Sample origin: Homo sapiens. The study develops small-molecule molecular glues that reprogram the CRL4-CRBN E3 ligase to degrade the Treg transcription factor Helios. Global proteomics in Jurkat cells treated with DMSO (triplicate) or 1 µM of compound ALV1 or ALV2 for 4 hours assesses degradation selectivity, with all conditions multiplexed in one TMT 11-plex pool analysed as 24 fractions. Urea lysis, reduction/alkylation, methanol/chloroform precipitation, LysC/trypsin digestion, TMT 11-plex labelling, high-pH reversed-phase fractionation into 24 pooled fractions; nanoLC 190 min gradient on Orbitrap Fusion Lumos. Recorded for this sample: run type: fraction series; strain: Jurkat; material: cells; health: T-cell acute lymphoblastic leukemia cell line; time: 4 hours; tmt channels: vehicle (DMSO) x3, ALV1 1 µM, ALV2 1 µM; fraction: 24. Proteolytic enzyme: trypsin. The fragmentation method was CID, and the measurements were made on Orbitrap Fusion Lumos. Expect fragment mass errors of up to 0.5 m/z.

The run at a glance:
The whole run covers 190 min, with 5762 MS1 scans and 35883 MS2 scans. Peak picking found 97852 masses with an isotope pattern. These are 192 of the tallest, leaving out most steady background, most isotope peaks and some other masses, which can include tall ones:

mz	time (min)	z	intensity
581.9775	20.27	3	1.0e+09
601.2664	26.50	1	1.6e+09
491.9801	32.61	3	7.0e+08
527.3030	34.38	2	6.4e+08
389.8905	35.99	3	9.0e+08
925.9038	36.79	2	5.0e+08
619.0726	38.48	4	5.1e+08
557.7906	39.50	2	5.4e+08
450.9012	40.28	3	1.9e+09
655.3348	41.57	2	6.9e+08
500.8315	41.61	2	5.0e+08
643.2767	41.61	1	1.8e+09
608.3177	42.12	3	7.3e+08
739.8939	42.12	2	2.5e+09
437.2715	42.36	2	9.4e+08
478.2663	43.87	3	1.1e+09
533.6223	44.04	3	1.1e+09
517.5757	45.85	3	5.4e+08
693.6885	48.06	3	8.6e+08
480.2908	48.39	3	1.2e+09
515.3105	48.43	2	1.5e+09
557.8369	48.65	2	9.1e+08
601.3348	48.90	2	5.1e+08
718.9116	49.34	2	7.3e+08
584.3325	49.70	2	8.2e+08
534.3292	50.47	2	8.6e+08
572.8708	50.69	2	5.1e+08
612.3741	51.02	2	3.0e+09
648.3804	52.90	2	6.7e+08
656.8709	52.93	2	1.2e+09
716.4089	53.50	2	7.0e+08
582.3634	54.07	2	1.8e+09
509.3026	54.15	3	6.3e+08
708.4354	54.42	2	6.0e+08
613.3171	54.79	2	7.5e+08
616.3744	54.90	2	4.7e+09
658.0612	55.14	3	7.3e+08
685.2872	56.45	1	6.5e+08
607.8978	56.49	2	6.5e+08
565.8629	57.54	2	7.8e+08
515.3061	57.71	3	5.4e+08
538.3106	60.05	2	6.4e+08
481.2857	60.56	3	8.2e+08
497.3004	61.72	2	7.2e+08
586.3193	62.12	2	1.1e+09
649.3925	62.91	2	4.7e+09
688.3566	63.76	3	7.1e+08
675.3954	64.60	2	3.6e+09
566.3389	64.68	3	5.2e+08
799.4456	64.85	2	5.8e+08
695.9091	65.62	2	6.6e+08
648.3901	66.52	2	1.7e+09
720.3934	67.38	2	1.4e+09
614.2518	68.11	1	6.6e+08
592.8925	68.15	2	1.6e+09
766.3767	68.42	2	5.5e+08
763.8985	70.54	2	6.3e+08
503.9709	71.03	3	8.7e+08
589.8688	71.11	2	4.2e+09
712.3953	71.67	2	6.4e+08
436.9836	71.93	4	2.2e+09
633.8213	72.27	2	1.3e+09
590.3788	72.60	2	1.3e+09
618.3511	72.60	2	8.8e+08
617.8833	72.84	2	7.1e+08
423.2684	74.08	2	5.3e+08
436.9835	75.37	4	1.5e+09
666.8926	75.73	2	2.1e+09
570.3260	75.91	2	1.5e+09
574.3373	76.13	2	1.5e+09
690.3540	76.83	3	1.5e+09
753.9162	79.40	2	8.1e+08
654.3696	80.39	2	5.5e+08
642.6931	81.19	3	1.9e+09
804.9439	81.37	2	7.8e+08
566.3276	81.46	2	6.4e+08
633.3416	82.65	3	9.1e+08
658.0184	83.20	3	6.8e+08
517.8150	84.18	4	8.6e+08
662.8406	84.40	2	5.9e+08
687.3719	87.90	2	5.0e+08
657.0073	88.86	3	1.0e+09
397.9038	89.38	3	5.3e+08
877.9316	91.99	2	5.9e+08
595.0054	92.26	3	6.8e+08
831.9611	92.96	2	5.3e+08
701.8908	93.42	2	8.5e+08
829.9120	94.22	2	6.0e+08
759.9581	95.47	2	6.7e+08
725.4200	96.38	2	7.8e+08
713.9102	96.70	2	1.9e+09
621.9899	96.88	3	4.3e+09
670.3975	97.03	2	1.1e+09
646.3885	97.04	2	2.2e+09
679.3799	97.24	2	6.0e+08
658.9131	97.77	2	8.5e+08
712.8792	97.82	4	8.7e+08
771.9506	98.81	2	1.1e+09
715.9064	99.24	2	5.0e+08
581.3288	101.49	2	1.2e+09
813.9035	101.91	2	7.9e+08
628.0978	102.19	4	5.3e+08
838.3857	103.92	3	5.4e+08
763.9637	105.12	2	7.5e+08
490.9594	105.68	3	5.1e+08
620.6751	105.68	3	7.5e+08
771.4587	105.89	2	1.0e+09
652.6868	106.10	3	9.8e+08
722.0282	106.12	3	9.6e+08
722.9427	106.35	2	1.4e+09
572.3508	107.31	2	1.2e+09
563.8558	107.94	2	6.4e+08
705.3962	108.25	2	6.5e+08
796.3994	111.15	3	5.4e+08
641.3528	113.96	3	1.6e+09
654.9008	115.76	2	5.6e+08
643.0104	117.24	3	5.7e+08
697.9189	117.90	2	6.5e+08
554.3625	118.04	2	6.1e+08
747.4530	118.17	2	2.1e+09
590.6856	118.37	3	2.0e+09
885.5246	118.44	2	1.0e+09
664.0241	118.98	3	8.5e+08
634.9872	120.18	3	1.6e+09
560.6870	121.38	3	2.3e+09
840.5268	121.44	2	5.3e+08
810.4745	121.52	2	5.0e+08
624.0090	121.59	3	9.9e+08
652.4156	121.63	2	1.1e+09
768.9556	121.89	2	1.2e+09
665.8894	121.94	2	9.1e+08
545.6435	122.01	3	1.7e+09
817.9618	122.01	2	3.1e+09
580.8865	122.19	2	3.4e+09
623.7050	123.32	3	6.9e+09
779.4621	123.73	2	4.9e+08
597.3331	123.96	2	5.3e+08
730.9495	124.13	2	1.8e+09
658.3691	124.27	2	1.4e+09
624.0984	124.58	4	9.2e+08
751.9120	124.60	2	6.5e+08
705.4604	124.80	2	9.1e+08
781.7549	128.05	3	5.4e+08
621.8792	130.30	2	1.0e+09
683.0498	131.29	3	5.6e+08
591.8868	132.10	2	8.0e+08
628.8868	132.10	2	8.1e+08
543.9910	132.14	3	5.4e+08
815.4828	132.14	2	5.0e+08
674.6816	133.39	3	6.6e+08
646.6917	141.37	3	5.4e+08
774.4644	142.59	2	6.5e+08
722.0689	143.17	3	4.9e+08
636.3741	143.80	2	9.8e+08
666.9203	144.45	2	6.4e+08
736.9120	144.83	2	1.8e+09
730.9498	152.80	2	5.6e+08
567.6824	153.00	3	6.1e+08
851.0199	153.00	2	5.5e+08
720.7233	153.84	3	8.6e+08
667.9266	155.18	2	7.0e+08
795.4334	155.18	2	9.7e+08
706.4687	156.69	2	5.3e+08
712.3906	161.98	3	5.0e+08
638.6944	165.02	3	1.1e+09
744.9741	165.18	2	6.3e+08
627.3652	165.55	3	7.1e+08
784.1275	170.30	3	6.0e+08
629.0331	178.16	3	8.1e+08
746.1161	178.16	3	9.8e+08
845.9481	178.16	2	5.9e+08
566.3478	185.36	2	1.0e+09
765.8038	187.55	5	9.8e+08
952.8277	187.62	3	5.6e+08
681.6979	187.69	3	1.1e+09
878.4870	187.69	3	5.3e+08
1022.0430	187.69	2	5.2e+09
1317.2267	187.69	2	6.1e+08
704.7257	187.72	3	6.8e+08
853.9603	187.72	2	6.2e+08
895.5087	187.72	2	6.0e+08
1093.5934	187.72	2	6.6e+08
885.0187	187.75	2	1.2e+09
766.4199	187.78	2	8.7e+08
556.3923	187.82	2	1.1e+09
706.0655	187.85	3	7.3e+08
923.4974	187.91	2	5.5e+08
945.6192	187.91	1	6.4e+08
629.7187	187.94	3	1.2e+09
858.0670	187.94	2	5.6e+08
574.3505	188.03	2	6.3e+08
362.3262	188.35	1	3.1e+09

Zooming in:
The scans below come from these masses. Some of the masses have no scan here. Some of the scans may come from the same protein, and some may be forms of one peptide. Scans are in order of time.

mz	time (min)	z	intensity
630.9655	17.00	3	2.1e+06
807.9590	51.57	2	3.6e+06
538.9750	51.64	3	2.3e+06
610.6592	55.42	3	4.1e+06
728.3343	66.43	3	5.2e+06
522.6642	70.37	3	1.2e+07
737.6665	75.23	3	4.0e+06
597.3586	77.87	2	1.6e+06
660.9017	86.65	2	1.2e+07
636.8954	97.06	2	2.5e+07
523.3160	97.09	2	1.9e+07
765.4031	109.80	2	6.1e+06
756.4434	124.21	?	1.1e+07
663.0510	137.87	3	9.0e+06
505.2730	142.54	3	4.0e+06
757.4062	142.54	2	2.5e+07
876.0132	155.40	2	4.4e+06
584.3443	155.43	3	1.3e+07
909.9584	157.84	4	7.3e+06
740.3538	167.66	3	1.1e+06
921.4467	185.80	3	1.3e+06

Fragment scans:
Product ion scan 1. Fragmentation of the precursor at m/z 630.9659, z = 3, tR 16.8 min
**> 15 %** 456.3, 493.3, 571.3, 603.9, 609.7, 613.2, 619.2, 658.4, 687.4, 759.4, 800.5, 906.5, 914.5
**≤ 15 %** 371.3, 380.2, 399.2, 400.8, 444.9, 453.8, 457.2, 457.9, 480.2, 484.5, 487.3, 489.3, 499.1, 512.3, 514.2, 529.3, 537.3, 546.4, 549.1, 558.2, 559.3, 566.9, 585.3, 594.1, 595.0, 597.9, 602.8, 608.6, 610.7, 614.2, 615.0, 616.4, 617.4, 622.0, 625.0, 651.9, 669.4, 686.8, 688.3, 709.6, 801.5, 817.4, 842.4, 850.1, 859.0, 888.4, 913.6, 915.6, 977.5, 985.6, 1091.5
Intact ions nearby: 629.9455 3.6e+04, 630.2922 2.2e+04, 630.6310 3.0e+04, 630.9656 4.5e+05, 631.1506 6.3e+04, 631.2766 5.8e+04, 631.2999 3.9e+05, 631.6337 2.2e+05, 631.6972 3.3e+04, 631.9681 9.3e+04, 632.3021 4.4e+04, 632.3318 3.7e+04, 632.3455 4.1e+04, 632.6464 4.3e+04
Candidates, best first:
1) (+229.16)-AADEALNAM(+15.99)TSN(+0.98)GSHR (confidence 95%)
Fragment ions:
| m/z | ion |
|---|---|
| 399.2 | y3 |
| 456.3 | y4 |
| 571.3 | y5 |
| 658.4 | y6 |
| 759.4 | y7 |
| 380.2 | y7 2+ |
| 906.5 | y8 |
| 453.8 | y8 2+ |
| 977.5 | y9 |
| 489.3 | y9 2+ |
| 1091.5 | y10 |
| 546.4 | y10 2+ |
| 602.8 | y11 2+ |
| 487.3 | b3 |
| 616.4 | b4 |
| 687.4 | b5 |
| 800.5 | b6 |
| 400.8 | b6 2+ |
| 914.5 | b7 |
| 457.9 | b7 2+ |
| 985.6 | b8 |
| 493.3 | b8 2+ |
| 566.9 | b9 2+ |
| 859.0 | b15 2+ |
| 888.4 | y8-H2O |
| 669.4 | b5-H2O |
| 457.2 | y4 13C |
| 688.3 | b5 13C |
| 801.5 | b6 13C |
| 915.6 | b7 13C |

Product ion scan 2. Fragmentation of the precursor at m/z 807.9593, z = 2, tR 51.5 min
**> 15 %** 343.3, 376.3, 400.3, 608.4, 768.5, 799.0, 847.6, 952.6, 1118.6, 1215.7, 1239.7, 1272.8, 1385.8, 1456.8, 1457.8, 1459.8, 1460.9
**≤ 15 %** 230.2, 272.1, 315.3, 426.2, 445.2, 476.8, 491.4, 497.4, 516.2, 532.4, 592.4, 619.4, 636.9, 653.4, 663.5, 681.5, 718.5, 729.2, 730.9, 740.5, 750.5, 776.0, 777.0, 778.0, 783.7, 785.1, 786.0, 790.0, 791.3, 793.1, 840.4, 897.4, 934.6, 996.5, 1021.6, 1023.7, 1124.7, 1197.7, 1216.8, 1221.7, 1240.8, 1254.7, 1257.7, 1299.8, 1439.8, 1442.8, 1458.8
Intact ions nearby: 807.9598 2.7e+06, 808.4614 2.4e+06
Candidates, best first:
1) (+229.16)-IGPPSSPSATDK(+229.16) (confidence 99%)
Fragment ions:
| m/z | ion |
|---|---|
| 376.3 | y1 |
| 491.4 | y2 |
| 592.4 | y3 |
| 750.5 | y5 |
| 847.6 | y6 |
| 934.6 | y7 |
| 1021.6 | y8 |
| 1118.6 | y9 |
| 1215.7 | y10 |
| 608.4 | y10 2+ |
| 1272.8 | y11 |
| 636.9 | y11 2+ |
| 343.3 | b1 |
| 400.3 | b2 |
| 497.4 | b3 |
| 681.5 | b5 |
| 768.5 | b6 |
| 952.6 | b8 |
| 1023.7 | b9 |
| 1124.7 | b10 |
| 1239.7 | b11 |
| 1197.7 | y10-H2O |
| 1254.7 | y11-H2O |
| 1221.7 | b11-H2O |
| 315.3 | a1 |
| 653.4 | a5 |
| 740.5 | a6 |
| 663.5 | y4 or b5-H2O |
| 799.0 | parent-H2O 2+ |
| 1216.8 | y10 13C |
| 1240.8 | b11 13C |

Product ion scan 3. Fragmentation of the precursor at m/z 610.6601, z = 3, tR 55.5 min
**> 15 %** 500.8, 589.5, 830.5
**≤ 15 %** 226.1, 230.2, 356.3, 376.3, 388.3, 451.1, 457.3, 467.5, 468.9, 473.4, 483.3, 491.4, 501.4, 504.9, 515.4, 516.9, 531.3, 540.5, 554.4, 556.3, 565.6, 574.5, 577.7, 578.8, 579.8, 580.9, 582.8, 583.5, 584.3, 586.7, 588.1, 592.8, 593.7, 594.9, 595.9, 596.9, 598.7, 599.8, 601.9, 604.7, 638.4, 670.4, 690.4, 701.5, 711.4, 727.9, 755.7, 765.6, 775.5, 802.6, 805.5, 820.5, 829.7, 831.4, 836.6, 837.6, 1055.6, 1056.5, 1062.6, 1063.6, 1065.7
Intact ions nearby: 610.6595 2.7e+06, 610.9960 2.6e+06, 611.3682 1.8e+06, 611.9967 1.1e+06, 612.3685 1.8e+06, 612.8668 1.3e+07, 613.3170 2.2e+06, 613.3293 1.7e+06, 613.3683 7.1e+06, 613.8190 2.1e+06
Candidates, best first:
1) (+229.16)-ATIWEPQHM(+15.99)DK(+229.16) (confidence 99%)
Fragment ions:
| m/z | ion |
|---|---|
| 376.3 | y1 |
| 491.4 | y2 |
| 638.4 | y3 |
| 775.5 | y4 |
| 388.3 | y4 2+ |
| 500.8 | y6 2+ |
| 515.4 | b3 |
| 701.5 | b4 |
| 830.5 | b5 |
| 1055.6 | b7 |
| 596.9 | b8 2+ |
| 670.4 | b9 2+ |
| 604.7 | parent-H2O 3+ |
| 831.4 | b5 13C |
| 1056.5 | b7 13C |

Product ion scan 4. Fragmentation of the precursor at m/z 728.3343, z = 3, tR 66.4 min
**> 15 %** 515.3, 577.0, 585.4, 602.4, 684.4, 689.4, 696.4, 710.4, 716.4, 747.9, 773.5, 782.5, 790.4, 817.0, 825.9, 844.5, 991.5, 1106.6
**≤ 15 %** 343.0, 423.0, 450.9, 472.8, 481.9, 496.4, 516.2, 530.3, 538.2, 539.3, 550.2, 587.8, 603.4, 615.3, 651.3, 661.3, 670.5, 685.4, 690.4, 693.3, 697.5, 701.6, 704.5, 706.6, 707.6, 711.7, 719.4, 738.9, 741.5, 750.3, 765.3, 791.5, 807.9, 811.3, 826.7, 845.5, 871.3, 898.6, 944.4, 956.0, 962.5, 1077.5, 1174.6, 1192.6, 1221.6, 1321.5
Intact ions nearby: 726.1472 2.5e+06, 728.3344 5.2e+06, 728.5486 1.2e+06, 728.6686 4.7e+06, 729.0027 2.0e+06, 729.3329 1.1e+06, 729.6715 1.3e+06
Candidates, best first:
1) (+229.16)-LNQVC(+57.02)FDDDGTSSPQDR (confidence 99%)
Fragment ions:
| m/z | ion |
|---|---|
| 515.3 | y4 |
| 602.4 | y5 |
| 689.4 | y6 |
| 790.4 | y7 |
| 962.5 | y9 |
| 481.9 | y9 2+ |
| 1077.5 | y10 |
| 539.3 | y10 2+ |
| 1192.6 | y11 |
| 670.5 | y12 2+ |
| 750.3 | y13 2+ |
| 585.4 | b3 |
| 684.4 | b4 |
| 343.0 | b4 2+ |
| 844.5 | b5 |
| 423.0 | b5 2+ |
| 991.5 | b6 |
| 1106.6 | b7 |
| 1221.6 | b8 |
| 747.9 | b11 2+ |
| 773.5 | y7-NH3 |
| 944.4 | y9-H2O |
| 472.8 | y9-H2O 2+ |
| 530.3 | y10-H2O 2+ |
| 587.8 | y11-H2O 2+ |
| 1321.5 | y12-H2O |
| 661.3 | y12-H2O 2+ |
| 738.9 | b11-H2O 2+ |
| 782.5 | b12-H2O 2+ |
| 825.9 | b13-H2O 2+ |
| 516.2 | y4 13C |
| 603.4 | y5 13C |
| 685.4 | b4 13C |
| 690.4 | y6 13C |
| 845.5 | b5 13C |

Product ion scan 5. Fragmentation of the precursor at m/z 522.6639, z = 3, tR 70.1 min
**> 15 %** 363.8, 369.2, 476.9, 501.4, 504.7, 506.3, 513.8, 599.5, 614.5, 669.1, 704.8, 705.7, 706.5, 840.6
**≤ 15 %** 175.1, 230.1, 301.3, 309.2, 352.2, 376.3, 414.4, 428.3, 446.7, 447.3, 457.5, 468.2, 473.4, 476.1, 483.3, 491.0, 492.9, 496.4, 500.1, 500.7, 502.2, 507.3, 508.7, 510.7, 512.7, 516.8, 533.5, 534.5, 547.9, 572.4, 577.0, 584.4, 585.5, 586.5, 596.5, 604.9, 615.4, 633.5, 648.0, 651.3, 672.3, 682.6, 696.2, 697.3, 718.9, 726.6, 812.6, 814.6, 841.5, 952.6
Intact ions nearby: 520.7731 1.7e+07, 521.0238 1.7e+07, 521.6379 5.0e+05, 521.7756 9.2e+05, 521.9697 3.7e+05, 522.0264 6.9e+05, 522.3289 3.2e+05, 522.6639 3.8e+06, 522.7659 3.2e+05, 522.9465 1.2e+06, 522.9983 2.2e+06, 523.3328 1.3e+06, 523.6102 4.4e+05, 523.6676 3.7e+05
Candidates, best first:
1) (+229.16)-ALSLPEK(+229.16)PPR (confidence 99%)
Fragment ions:
| m/z | ion |
|---|---|
| 175.1 | y1 |
| 369.2 | y3 |
| 726.6 | y4 |
| 363.8 | y4 2+ |
| 428.3 | y5 2+ |
| 952.6 | y6 |
| 476.9 | y6 2+ |
| 533.5 | y7 2+ |
| 577.0 | y8 2+ |
| 633.5 | y9 2+ |
| 301.3 | b1 |
| 414.4 | b2 |
| 501.4 | b3 |
| 614.5 | b4 |
| 840.6 | b6 |
| 599.5 | b7 2+ |
| 648.0 | b8 2+ |
| 352.2 | y3-NH3 |
| 483.3 | b3-H2O |
| 596.5 | b4-H2O |
| 473.4 | a3 |
| 516.8 | parent-H2O 3+ |
| 615.4 | b4 13C |
| 841.5 | b6 13C |

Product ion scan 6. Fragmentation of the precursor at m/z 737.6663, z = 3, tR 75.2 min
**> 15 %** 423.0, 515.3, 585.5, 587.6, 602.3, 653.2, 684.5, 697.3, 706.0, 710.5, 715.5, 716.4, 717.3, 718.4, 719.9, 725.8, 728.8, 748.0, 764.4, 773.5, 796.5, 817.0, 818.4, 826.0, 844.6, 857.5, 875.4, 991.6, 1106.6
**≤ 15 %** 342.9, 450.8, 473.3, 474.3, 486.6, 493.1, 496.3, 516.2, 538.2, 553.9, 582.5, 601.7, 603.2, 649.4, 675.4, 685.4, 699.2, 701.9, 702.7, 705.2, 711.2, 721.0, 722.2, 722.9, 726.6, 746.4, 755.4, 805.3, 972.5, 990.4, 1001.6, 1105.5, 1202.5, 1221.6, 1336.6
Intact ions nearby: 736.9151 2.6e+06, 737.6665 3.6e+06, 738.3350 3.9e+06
Compared with scan 4, this peptide measures about 28.00 Da heavier. Recurring here: scan 4's b3, b5, b6, b7, b8, b11 2+, y4 and y5. Moved by the same mass, divided by the ion's charge: scan 4's y6 to 717.3, y7 to 818.4, y9 to 990.4, y10 to 1105.5, y13 2+ to 764.4.
Candidates, best first:
1) (+229.16)-LNQVC(+57.02)FDDDGTS(+27.99)SPQDR (confidence 90%)
Fragment ions:
| m/z | ion |
|---|---|
| 515.3 | y4 |
| 602.3 | y5 |
| 717.3 | y6 |
| 818.4 | y7 |
| 875.4 | y8 |
| 990.4 | y9 |
| 1105.5 | y10 |
| 764.4 | y13 2+ |
| 585.5 | b3 |
| 844.6 | b5 |
| 991.6 | b6 |
| 1106.6 | b7 |
| 1221.6 | b8 |
| 1336.6 | b9 |
| 697.3 | b10 2+ |
| 748.0 | b11 2+ |
| 972.5 | y9-H2O |
| 1202.5 | y11-H2O |
| 755.4 | y13-H2O 2+ |
| 796.5 | b12-H2O 2+ |
| 684.5 | b4 or y12 2+ |
| 516.2 | y4 13C |
| 603.2 | y5 13C |
| 718.4 | y6 13C |

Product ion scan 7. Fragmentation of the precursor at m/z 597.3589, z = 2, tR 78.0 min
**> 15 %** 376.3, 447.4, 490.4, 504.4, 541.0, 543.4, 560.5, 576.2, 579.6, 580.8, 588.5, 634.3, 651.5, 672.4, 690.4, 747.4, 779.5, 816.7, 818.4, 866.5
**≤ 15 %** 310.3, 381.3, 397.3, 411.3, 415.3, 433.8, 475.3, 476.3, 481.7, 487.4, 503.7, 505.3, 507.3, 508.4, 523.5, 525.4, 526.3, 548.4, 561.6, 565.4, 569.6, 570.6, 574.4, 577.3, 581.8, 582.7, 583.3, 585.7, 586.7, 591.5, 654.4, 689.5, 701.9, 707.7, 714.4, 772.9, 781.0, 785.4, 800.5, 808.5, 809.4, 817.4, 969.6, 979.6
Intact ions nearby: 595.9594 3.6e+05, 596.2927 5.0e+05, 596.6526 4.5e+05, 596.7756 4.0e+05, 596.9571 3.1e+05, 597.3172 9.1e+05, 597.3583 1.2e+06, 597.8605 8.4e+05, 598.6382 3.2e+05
Candidates, best first:
1) LTLSQFQK(+229.16) (confidence 99%)
Fragment ions:
| m/z | ion |
|---|---|
| 376.3 | y1 |
| 504.4 | y2 |
| 651.5 | y3 |
| 779.5 | y4 |
| 866.5 | y5 |
| 433.8 | y5 2+ |
| 979.6 | y6 |
| 490.4 | y6 2+ |
| 541.0 | y7 2+ |
| 415.3 | b4 |
| 543.4 | b5 |
| 690.4 | b6 |
| 818.4 | b7 |
| 487.4 | y2-NH3 |
| 634.3 | y3-NH3 |
| 310.3 | b3-H2O |
| 397.3 | b4-H2O |
| 525.4 | b5-H2O |
| 672.4 | b6-H2O |
| 800.5 | b7-H2O |
| 588.5 | parent-H2O 2+ |
| 505.3 | y2 13C |

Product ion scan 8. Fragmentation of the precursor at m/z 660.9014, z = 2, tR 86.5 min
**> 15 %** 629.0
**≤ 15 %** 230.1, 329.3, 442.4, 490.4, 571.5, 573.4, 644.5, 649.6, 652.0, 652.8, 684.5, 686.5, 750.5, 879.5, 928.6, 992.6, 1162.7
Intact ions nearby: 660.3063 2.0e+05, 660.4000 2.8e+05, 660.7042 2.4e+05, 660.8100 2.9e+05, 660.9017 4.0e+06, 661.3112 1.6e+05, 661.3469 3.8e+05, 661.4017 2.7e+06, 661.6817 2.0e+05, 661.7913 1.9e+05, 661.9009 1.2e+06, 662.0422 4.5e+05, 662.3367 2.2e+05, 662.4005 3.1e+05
Candidates, best first:
1) (+229.16)-VLELM(+15.99)NK(+229.16) (confidence 99%)
Fragment ions:
| m/z | ion |
|---|---|
| 490.4 | y2 |
| 992.6 | y6 |
| 442.4 | b2 |
| 571.5 | b3 |
| 684.5 | b4 |
| 652.0 | parent-H2O 2+ |
| 652.8 | parent-NH3 2+ |

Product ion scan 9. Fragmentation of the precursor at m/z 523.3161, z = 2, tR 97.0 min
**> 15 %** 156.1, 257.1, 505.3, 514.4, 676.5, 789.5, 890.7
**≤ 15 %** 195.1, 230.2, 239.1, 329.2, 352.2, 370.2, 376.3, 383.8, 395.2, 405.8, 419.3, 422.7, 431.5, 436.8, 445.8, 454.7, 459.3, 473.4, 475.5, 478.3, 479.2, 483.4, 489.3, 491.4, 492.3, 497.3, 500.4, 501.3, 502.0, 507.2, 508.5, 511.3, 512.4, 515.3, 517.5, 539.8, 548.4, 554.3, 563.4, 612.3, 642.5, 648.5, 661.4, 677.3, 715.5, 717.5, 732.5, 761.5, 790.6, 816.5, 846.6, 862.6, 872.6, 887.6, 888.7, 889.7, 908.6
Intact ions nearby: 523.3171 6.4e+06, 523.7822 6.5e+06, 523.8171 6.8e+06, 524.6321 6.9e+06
Candidates, best first:
1) (+229.16)-VYAILTH (confidence 99%)
Fragment ions:
| m/z | ion |
|---|---|
| 156.1 | y1 |
| 257.1 | y2 |
| 370.2 | y3 |
| 483.4 | y4 |
| 717.5 | y6 |
| 329.2 | b1 |
| 492.3 | b2 |
| 563.4 | b3 |
| 676.5 | b4 |
| 789.5 | b5 |
| 890.7 | b6 |
| 239.1 | y2-H2O |
| 872.6 | b6-H2O |
| 862.6 | a6 |
| 514.4 | parent-H2O 2+ |
| 677.3 | b4 13C |
| 790.6 | b5 13C |

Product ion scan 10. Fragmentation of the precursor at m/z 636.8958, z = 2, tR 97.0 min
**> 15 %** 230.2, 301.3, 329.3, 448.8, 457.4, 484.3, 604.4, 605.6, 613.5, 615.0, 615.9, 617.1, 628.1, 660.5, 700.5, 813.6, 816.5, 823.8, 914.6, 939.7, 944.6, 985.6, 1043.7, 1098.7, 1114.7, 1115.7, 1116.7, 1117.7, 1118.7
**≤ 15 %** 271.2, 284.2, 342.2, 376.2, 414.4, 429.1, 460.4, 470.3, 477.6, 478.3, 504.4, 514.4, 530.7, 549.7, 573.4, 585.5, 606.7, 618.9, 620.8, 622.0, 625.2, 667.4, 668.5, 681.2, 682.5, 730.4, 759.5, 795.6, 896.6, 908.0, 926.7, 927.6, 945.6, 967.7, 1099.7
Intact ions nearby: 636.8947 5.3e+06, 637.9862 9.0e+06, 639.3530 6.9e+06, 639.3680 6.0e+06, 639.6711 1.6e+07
Candidates, best first:
1) (+229.16)-VQGVSLTALR (confidence 99%)
Fragment ions:
| m/z | ion |
|---|---|
| 460.4 | y4 |
| 573.4 | y5 |
| 660.5 | y6 |
| 759.5 | y7 |
| 816.5 | y8 |
| 944.6 | y9 |
| 329.3 | b1 |
| 457.4 | b2 |
| 514.4 | b3 |
| 613.5 | b4 |
| 700.5 | b5 |
| 813.6 | b6 |
| 914.6 | b7 |
| 985.6 | b8 |
| 1098.7 | b9 |
| 271.2 | y2-NH3 |
| 342.2 | y3-NH3 |
| 927.6 | y9-NH3 |
| 682.5 | b5-H2O |
| 795.6 | b6-H2O |
| 896.6 | b7-H2O |
| 967.7 | b8-H2O |
| 301.3 | a1 |
| 585.5 | a4 |
| 628.1 | parent-H2O 2+ |
| 945.6 | y9 13C |
| 1099.7 | b9 13C |

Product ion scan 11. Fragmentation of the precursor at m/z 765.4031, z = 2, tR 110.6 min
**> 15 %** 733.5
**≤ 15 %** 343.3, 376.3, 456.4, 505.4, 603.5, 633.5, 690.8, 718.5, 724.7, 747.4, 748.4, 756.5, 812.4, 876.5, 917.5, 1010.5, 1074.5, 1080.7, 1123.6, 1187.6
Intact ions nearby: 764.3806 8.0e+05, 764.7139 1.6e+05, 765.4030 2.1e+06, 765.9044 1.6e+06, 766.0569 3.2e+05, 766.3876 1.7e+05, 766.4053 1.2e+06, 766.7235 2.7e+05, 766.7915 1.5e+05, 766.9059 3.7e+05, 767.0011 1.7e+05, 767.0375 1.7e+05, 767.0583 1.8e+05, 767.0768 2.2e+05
Candidates, best first:
1) (+229.16)-LLFDQAYQM(+15.99)R (confidence 90%)
Fragment ions:
| m/z | ion |
|---|---|
| 812.4 | y6 |
| 456.4 | b2 |
| 603.5 | b3 |
| 718.5 | b4 |
| 1080.7 | b7 |

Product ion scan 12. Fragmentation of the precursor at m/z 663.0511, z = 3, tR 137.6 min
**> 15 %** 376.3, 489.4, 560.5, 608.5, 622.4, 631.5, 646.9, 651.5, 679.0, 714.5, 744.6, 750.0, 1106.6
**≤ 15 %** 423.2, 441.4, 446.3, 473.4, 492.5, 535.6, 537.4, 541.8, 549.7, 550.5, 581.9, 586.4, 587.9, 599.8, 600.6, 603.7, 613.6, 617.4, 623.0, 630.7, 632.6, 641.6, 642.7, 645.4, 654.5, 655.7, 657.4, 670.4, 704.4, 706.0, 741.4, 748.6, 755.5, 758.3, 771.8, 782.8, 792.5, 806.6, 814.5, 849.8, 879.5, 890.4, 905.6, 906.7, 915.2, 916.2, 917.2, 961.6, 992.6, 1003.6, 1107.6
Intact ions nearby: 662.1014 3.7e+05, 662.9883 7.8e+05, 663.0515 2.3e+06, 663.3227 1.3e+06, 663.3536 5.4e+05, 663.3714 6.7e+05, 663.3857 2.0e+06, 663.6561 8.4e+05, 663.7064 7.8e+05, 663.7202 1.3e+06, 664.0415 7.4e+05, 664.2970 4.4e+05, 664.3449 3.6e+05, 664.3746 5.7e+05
Candidates, best first:
1) (+229.16)-FDSVGGLSNHIAALK(+229.16) (confidence 99%)
Fragment ions:
| m/z | ion |
|---|---|
| 376.3 | y1 |
| 489.4 | y2 |
| 560.5 | y3 |
| 631.5 | y4 |
| 744.6 | y5 |
| 441.4 | y6 2+ |
| 541.8 | y8 2+ |
| 748.6 | y13 2+ |
| 792.5 | b6 |
| 905.6 | b7 |
| 992.6 | b8 |
| 1106.6 | b9 |
| 622.4 | b10 2+ |
| 679.0 | b11 2+ |
| 714.5 | b12 2+ |
| 750.0 | b13 2+ |
| 657.4 | parent-H2O 3+ |
| 632.6 | y4 13C |
| 906.7 | b7 13C |
| 1107.6 | b9 13C |

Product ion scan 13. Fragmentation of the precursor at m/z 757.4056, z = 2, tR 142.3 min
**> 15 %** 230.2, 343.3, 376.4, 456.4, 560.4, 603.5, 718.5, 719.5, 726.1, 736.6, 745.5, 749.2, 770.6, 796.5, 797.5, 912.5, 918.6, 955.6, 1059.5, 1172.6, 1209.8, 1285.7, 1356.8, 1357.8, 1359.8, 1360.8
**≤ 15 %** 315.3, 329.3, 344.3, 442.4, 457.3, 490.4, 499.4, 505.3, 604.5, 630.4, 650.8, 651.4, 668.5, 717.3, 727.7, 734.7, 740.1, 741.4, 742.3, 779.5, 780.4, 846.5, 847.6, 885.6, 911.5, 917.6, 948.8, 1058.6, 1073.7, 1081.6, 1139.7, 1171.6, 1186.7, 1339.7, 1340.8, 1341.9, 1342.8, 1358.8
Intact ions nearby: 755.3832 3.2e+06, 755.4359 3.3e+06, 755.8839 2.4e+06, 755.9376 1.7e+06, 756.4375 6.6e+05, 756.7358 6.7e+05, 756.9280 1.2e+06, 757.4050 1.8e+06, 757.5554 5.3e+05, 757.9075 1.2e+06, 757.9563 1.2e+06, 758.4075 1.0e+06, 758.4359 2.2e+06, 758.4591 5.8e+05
Against scan 11, this peptide measures about 15.99 Da lighter. Shared peaks include that scan's b2, b3 and b4. Moved by the same mass: that scan's y6 to 796.5.
Candidates, best first:
1) (+229.16)-LLFDQAYQMR (confidence 99%)
Fragment ions:
| m/z | ion |
|---|---|
| 668.5 | y5 |
| 796.5 | y6 |
| 911.5 | y7 |
| 1058.6 | y8 |
| 1171.6 | y9 |
| 343.3 | b1 |
| 456.4 | b2 |
| 603.5 | b3 |
| 718.5 | b4 |
| 846.5 | b5 |
| 917.6 | b6 |
| 1339.7 | b9 |
| 651.4 | y5-NH3 |
| 779.5 | y6-NH3 |
| 315.3 | a1 |
| 457.3 | b2 13C |
| 604.5 | b3 13C |
| 780.4 | y6-NH3 13C |

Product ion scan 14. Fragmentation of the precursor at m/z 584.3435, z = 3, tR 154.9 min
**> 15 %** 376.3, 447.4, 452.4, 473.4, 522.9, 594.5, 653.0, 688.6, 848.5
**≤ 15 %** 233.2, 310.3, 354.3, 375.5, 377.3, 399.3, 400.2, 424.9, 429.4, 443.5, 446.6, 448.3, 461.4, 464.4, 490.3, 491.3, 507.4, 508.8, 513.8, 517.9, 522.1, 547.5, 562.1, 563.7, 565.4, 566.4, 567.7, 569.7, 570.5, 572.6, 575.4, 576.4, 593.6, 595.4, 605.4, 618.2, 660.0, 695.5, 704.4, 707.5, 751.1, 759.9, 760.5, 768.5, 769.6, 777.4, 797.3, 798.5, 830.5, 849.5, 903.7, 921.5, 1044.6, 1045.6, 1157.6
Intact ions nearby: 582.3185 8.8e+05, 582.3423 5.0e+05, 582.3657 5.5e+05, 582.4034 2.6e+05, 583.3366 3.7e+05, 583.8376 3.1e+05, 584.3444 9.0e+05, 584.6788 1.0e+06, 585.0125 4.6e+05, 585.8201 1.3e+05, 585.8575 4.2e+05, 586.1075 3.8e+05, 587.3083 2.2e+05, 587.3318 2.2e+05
Candidates, best first:
1) (+229.16)-M(+15.99)ISAEAPVLFAK(+229.16) (confidence 99%)
Fragment ions:
| m/z | ion |
|---|---|
| 376.3 | y1 |
| 447.4 | y2 |
| 594.5 | y3 |
| 707.5 | y4 |
| 354.3 | y4 2+ |
| 903.7 | y6 |
| 452.4 | y6 2+ |
| 490.3 | b2 |
| 777.4 | b5 |
| 848.5 | b6 |
| 424.9 | b6 2+ |
| 473.4 | b7 2+ |
| 1044.6 | b8 |
| 522.9 | b8 2+ |
| 653.0 | b10 2+ |
| 429.4 | y2-H2O |
| 830.5 | b6-H2O |
| 513.8 | b8-H2O 2+ |
| 570.5 | b9-H2O 2+ |
| 448.3 | y2 13C |
| 595.4 | y3 13C |
| 849.5 | b6 13C |
| 1045.6 | b8 13C |

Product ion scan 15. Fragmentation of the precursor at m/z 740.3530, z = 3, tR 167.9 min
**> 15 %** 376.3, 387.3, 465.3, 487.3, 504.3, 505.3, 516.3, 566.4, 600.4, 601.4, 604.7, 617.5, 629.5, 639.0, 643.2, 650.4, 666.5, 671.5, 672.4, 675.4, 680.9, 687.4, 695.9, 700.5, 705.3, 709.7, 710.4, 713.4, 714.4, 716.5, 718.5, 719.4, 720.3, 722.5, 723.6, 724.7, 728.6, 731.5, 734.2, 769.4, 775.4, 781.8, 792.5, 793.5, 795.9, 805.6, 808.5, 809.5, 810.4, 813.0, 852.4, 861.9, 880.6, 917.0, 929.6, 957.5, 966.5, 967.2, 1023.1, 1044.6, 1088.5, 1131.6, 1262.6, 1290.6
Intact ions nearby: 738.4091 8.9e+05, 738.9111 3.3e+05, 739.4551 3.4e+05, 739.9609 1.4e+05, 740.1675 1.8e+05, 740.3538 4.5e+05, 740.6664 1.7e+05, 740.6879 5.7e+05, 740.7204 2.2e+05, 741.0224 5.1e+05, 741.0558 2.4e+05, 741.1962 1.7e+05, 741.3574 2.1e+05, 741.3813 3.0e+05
Candidates, best first:
1) (+229.16)-DAAYC(+57.02)FMSDHYLEVLR (confidence 99%)
Fragment ions:
| m/z | ion |
|---|---|
| 387.3 | y3 |
| 516.3 | y4 |
| 629.5 | y5 |
| 792.5 | y6 |
| 929.6 | y7 |
| 1044.6 | y8 |
| 1131.6 | y9 |
| 566.4 | y9 2+ |
| 1262.6 | y10 |
| 487.3 | b3 |
| 650.4 | b4 |
| 810.4 | b5 |
| 957.5 | b6 |
| 1088.5 | b7 |
| 1290.6 | b9 |
| 714.4 | b10 2+ |
| 795.9 | b11 2+ |
| 852.4 | b12 2+ |
| 917.0 | b13 2+ |
| 966.5 | b14 2+ |
| 1023.1 | b15 2+ |
| 705.3 | y11 2+ or b10-H2O 2+ |
| 793.5 | y6 13C |

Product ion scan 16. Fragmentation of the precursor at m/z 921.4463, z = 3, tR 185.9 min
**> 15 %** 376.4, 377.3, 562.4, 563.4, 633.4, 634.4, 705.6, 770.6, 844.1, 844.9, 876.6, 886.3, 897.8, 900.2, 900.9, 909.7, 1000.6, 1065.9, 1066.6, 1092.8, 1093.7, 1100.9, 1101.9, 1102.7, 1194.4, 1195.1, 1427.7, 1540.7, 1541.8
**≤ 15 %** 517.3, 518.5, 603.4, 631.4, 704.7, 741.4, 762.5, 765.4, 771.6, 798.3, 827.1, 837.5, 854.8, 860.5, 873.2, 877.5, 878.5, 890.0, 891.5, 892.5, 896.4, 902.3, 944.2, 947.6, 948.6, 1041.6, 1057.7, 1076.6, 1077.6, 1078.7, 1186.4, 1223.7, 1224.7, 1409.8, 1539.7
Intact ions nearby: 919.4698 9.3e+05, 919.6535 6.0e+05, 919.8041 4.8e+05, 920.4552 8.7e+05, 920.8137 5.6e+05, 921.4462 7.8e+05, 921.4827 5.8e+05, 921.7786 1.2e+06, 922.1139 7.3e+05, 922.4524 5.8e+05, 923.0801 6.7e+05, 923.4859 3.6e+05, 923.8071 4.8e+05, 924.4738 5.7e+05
Candidates, best first:
1) (+229.16)-SSISDGDGEDSFIFEANEAWK(+229.16) (confidence 99%)
Fragment ions:
| m/z | ion |
|---|---|
| 376.4 | y1 |
| 562.4 | y2 |
| 633.4 | y3 |
| 762.5 | y4 |
| 876.6 | y5 |
| 947.6 | y6 |
| 1076.6 | y7 |
| 517.3 | b3 |
| 891.5 | b7 |
| 948.6 | b8 |
| 1077.6 | b9 |
| 1539.7 | b13 |
| 770.6 | b13 2+ |
| 944.2 | b16 2+ |
| 1065.9 | b18 2+ |
| 1194.4 | b20 2+ |
| 631.4 | b11-H2O 2+ |
| 1223.7 | y8 or y20 2+ |
| 377.3 | y1 13C |
| 563.4 | y2 13C |
| 634.4 | y3 13C |
| 1078.7 | b9 13C |

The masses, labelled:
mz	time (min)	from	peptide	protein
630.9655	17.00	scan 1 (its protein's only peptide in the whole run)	(+229.16)-AADEALNAM(+15.99)TSN(+0.98)GSHR	STIM1 (rests on one peptide)
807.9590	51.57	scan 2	(+229.16)-IGPPSSPSATDK(+229.16)	EFR3A
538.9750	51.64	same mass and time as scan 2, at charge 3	(+229.16)-IGPPSSPSATDK(+229.16)	EFR3A
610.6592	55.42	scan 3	(+229.16)-ATIWEPQHM(+15.99)DK(+229.16)	EFR3A
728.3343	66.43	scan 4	(+229.16)-LNQVC(+57.02)FDDDGTSSPQDR	NUP93
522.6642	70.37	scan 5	(+229.16)-ALSLPEK(+229.16)PPR	KBTBD11
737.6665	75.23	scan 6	(+229.16)-LNQVC(+57.02)FDDDGTS(+27.99)SPQDR	NUP93
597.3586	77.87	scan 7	LTLSQFQK(+229.16)	NUP93
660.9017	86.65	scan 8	(+229.16)-VLELM(+15.99)NK(+229.16)	NUP93
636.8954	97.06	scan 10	(+229.16)-VQGVSLTALR	KBTBD11
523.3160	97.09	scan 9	(+229.16)-VYAILTH	PRPS1 (or a close relative)
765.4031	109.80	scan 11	(+229.16)-LLFDQAYQM(+15.99)R	ATAD2
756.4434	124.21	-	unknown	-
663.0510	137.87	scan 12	(+229.16)-FDSVGGLSNHIAALK(+229.16)	ATAD2
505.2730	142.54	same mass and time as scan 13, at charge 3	(+229.16)-LLFDQAYQMR	ATAD2
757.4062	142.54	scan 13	(+229.16)-LLFDQAYQMR	ATAD2
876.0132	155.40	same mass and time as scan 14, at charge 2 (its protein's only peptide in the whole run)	(+229.16)-M(+15.99)ISAEAPVLFAK(+229.16)	NFYC (rests on one peptide)
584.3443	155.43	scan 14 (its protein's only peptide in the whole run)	(+229.16)-M(+15.99)ISAEAPVLFAK(+229.16)	NFYC (rests on one peptide)
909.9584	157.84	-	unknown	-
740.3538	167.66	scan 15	(+229.16)-DAAYC(+57.02)FMSDHYLEVLR	KBTBD11
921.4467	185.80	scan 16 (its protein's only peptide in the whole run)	(+229.16)-SSISDGDGEDSFIFEANEAWK(+229.16)	KLHL8 (rests on one peptide)

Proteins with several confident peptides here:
- Scans 2 and 3: 2 peptides of Protein EFR3 homolog A (EFR3A, Q14156). These scans cover residues 186-196 and 215-226 of its 821 residues.
- Scans 4, 6, 7 and 8: 3 peptides of Nuclear pore complex protein Nup93 (NUP93, Q8N1F7). These scans cover residues 418-442 and 638-644 of its 819 residues.
- Scans 5, 10 and 15: 3 peptides of Kelch repeat and BTB domain-containing protein 11 (KBTBD11, O94819). These scans cover residues 176-185, 253-268 and 608-617 of its 623 residues.
- Scans 11, 12 and 13: 2 peptides of ATPase family AAA domain-containing protein 2 (ATAD2, Q6PL18). These scans cover residues 425-439 and 515-524 of its 1390 residues.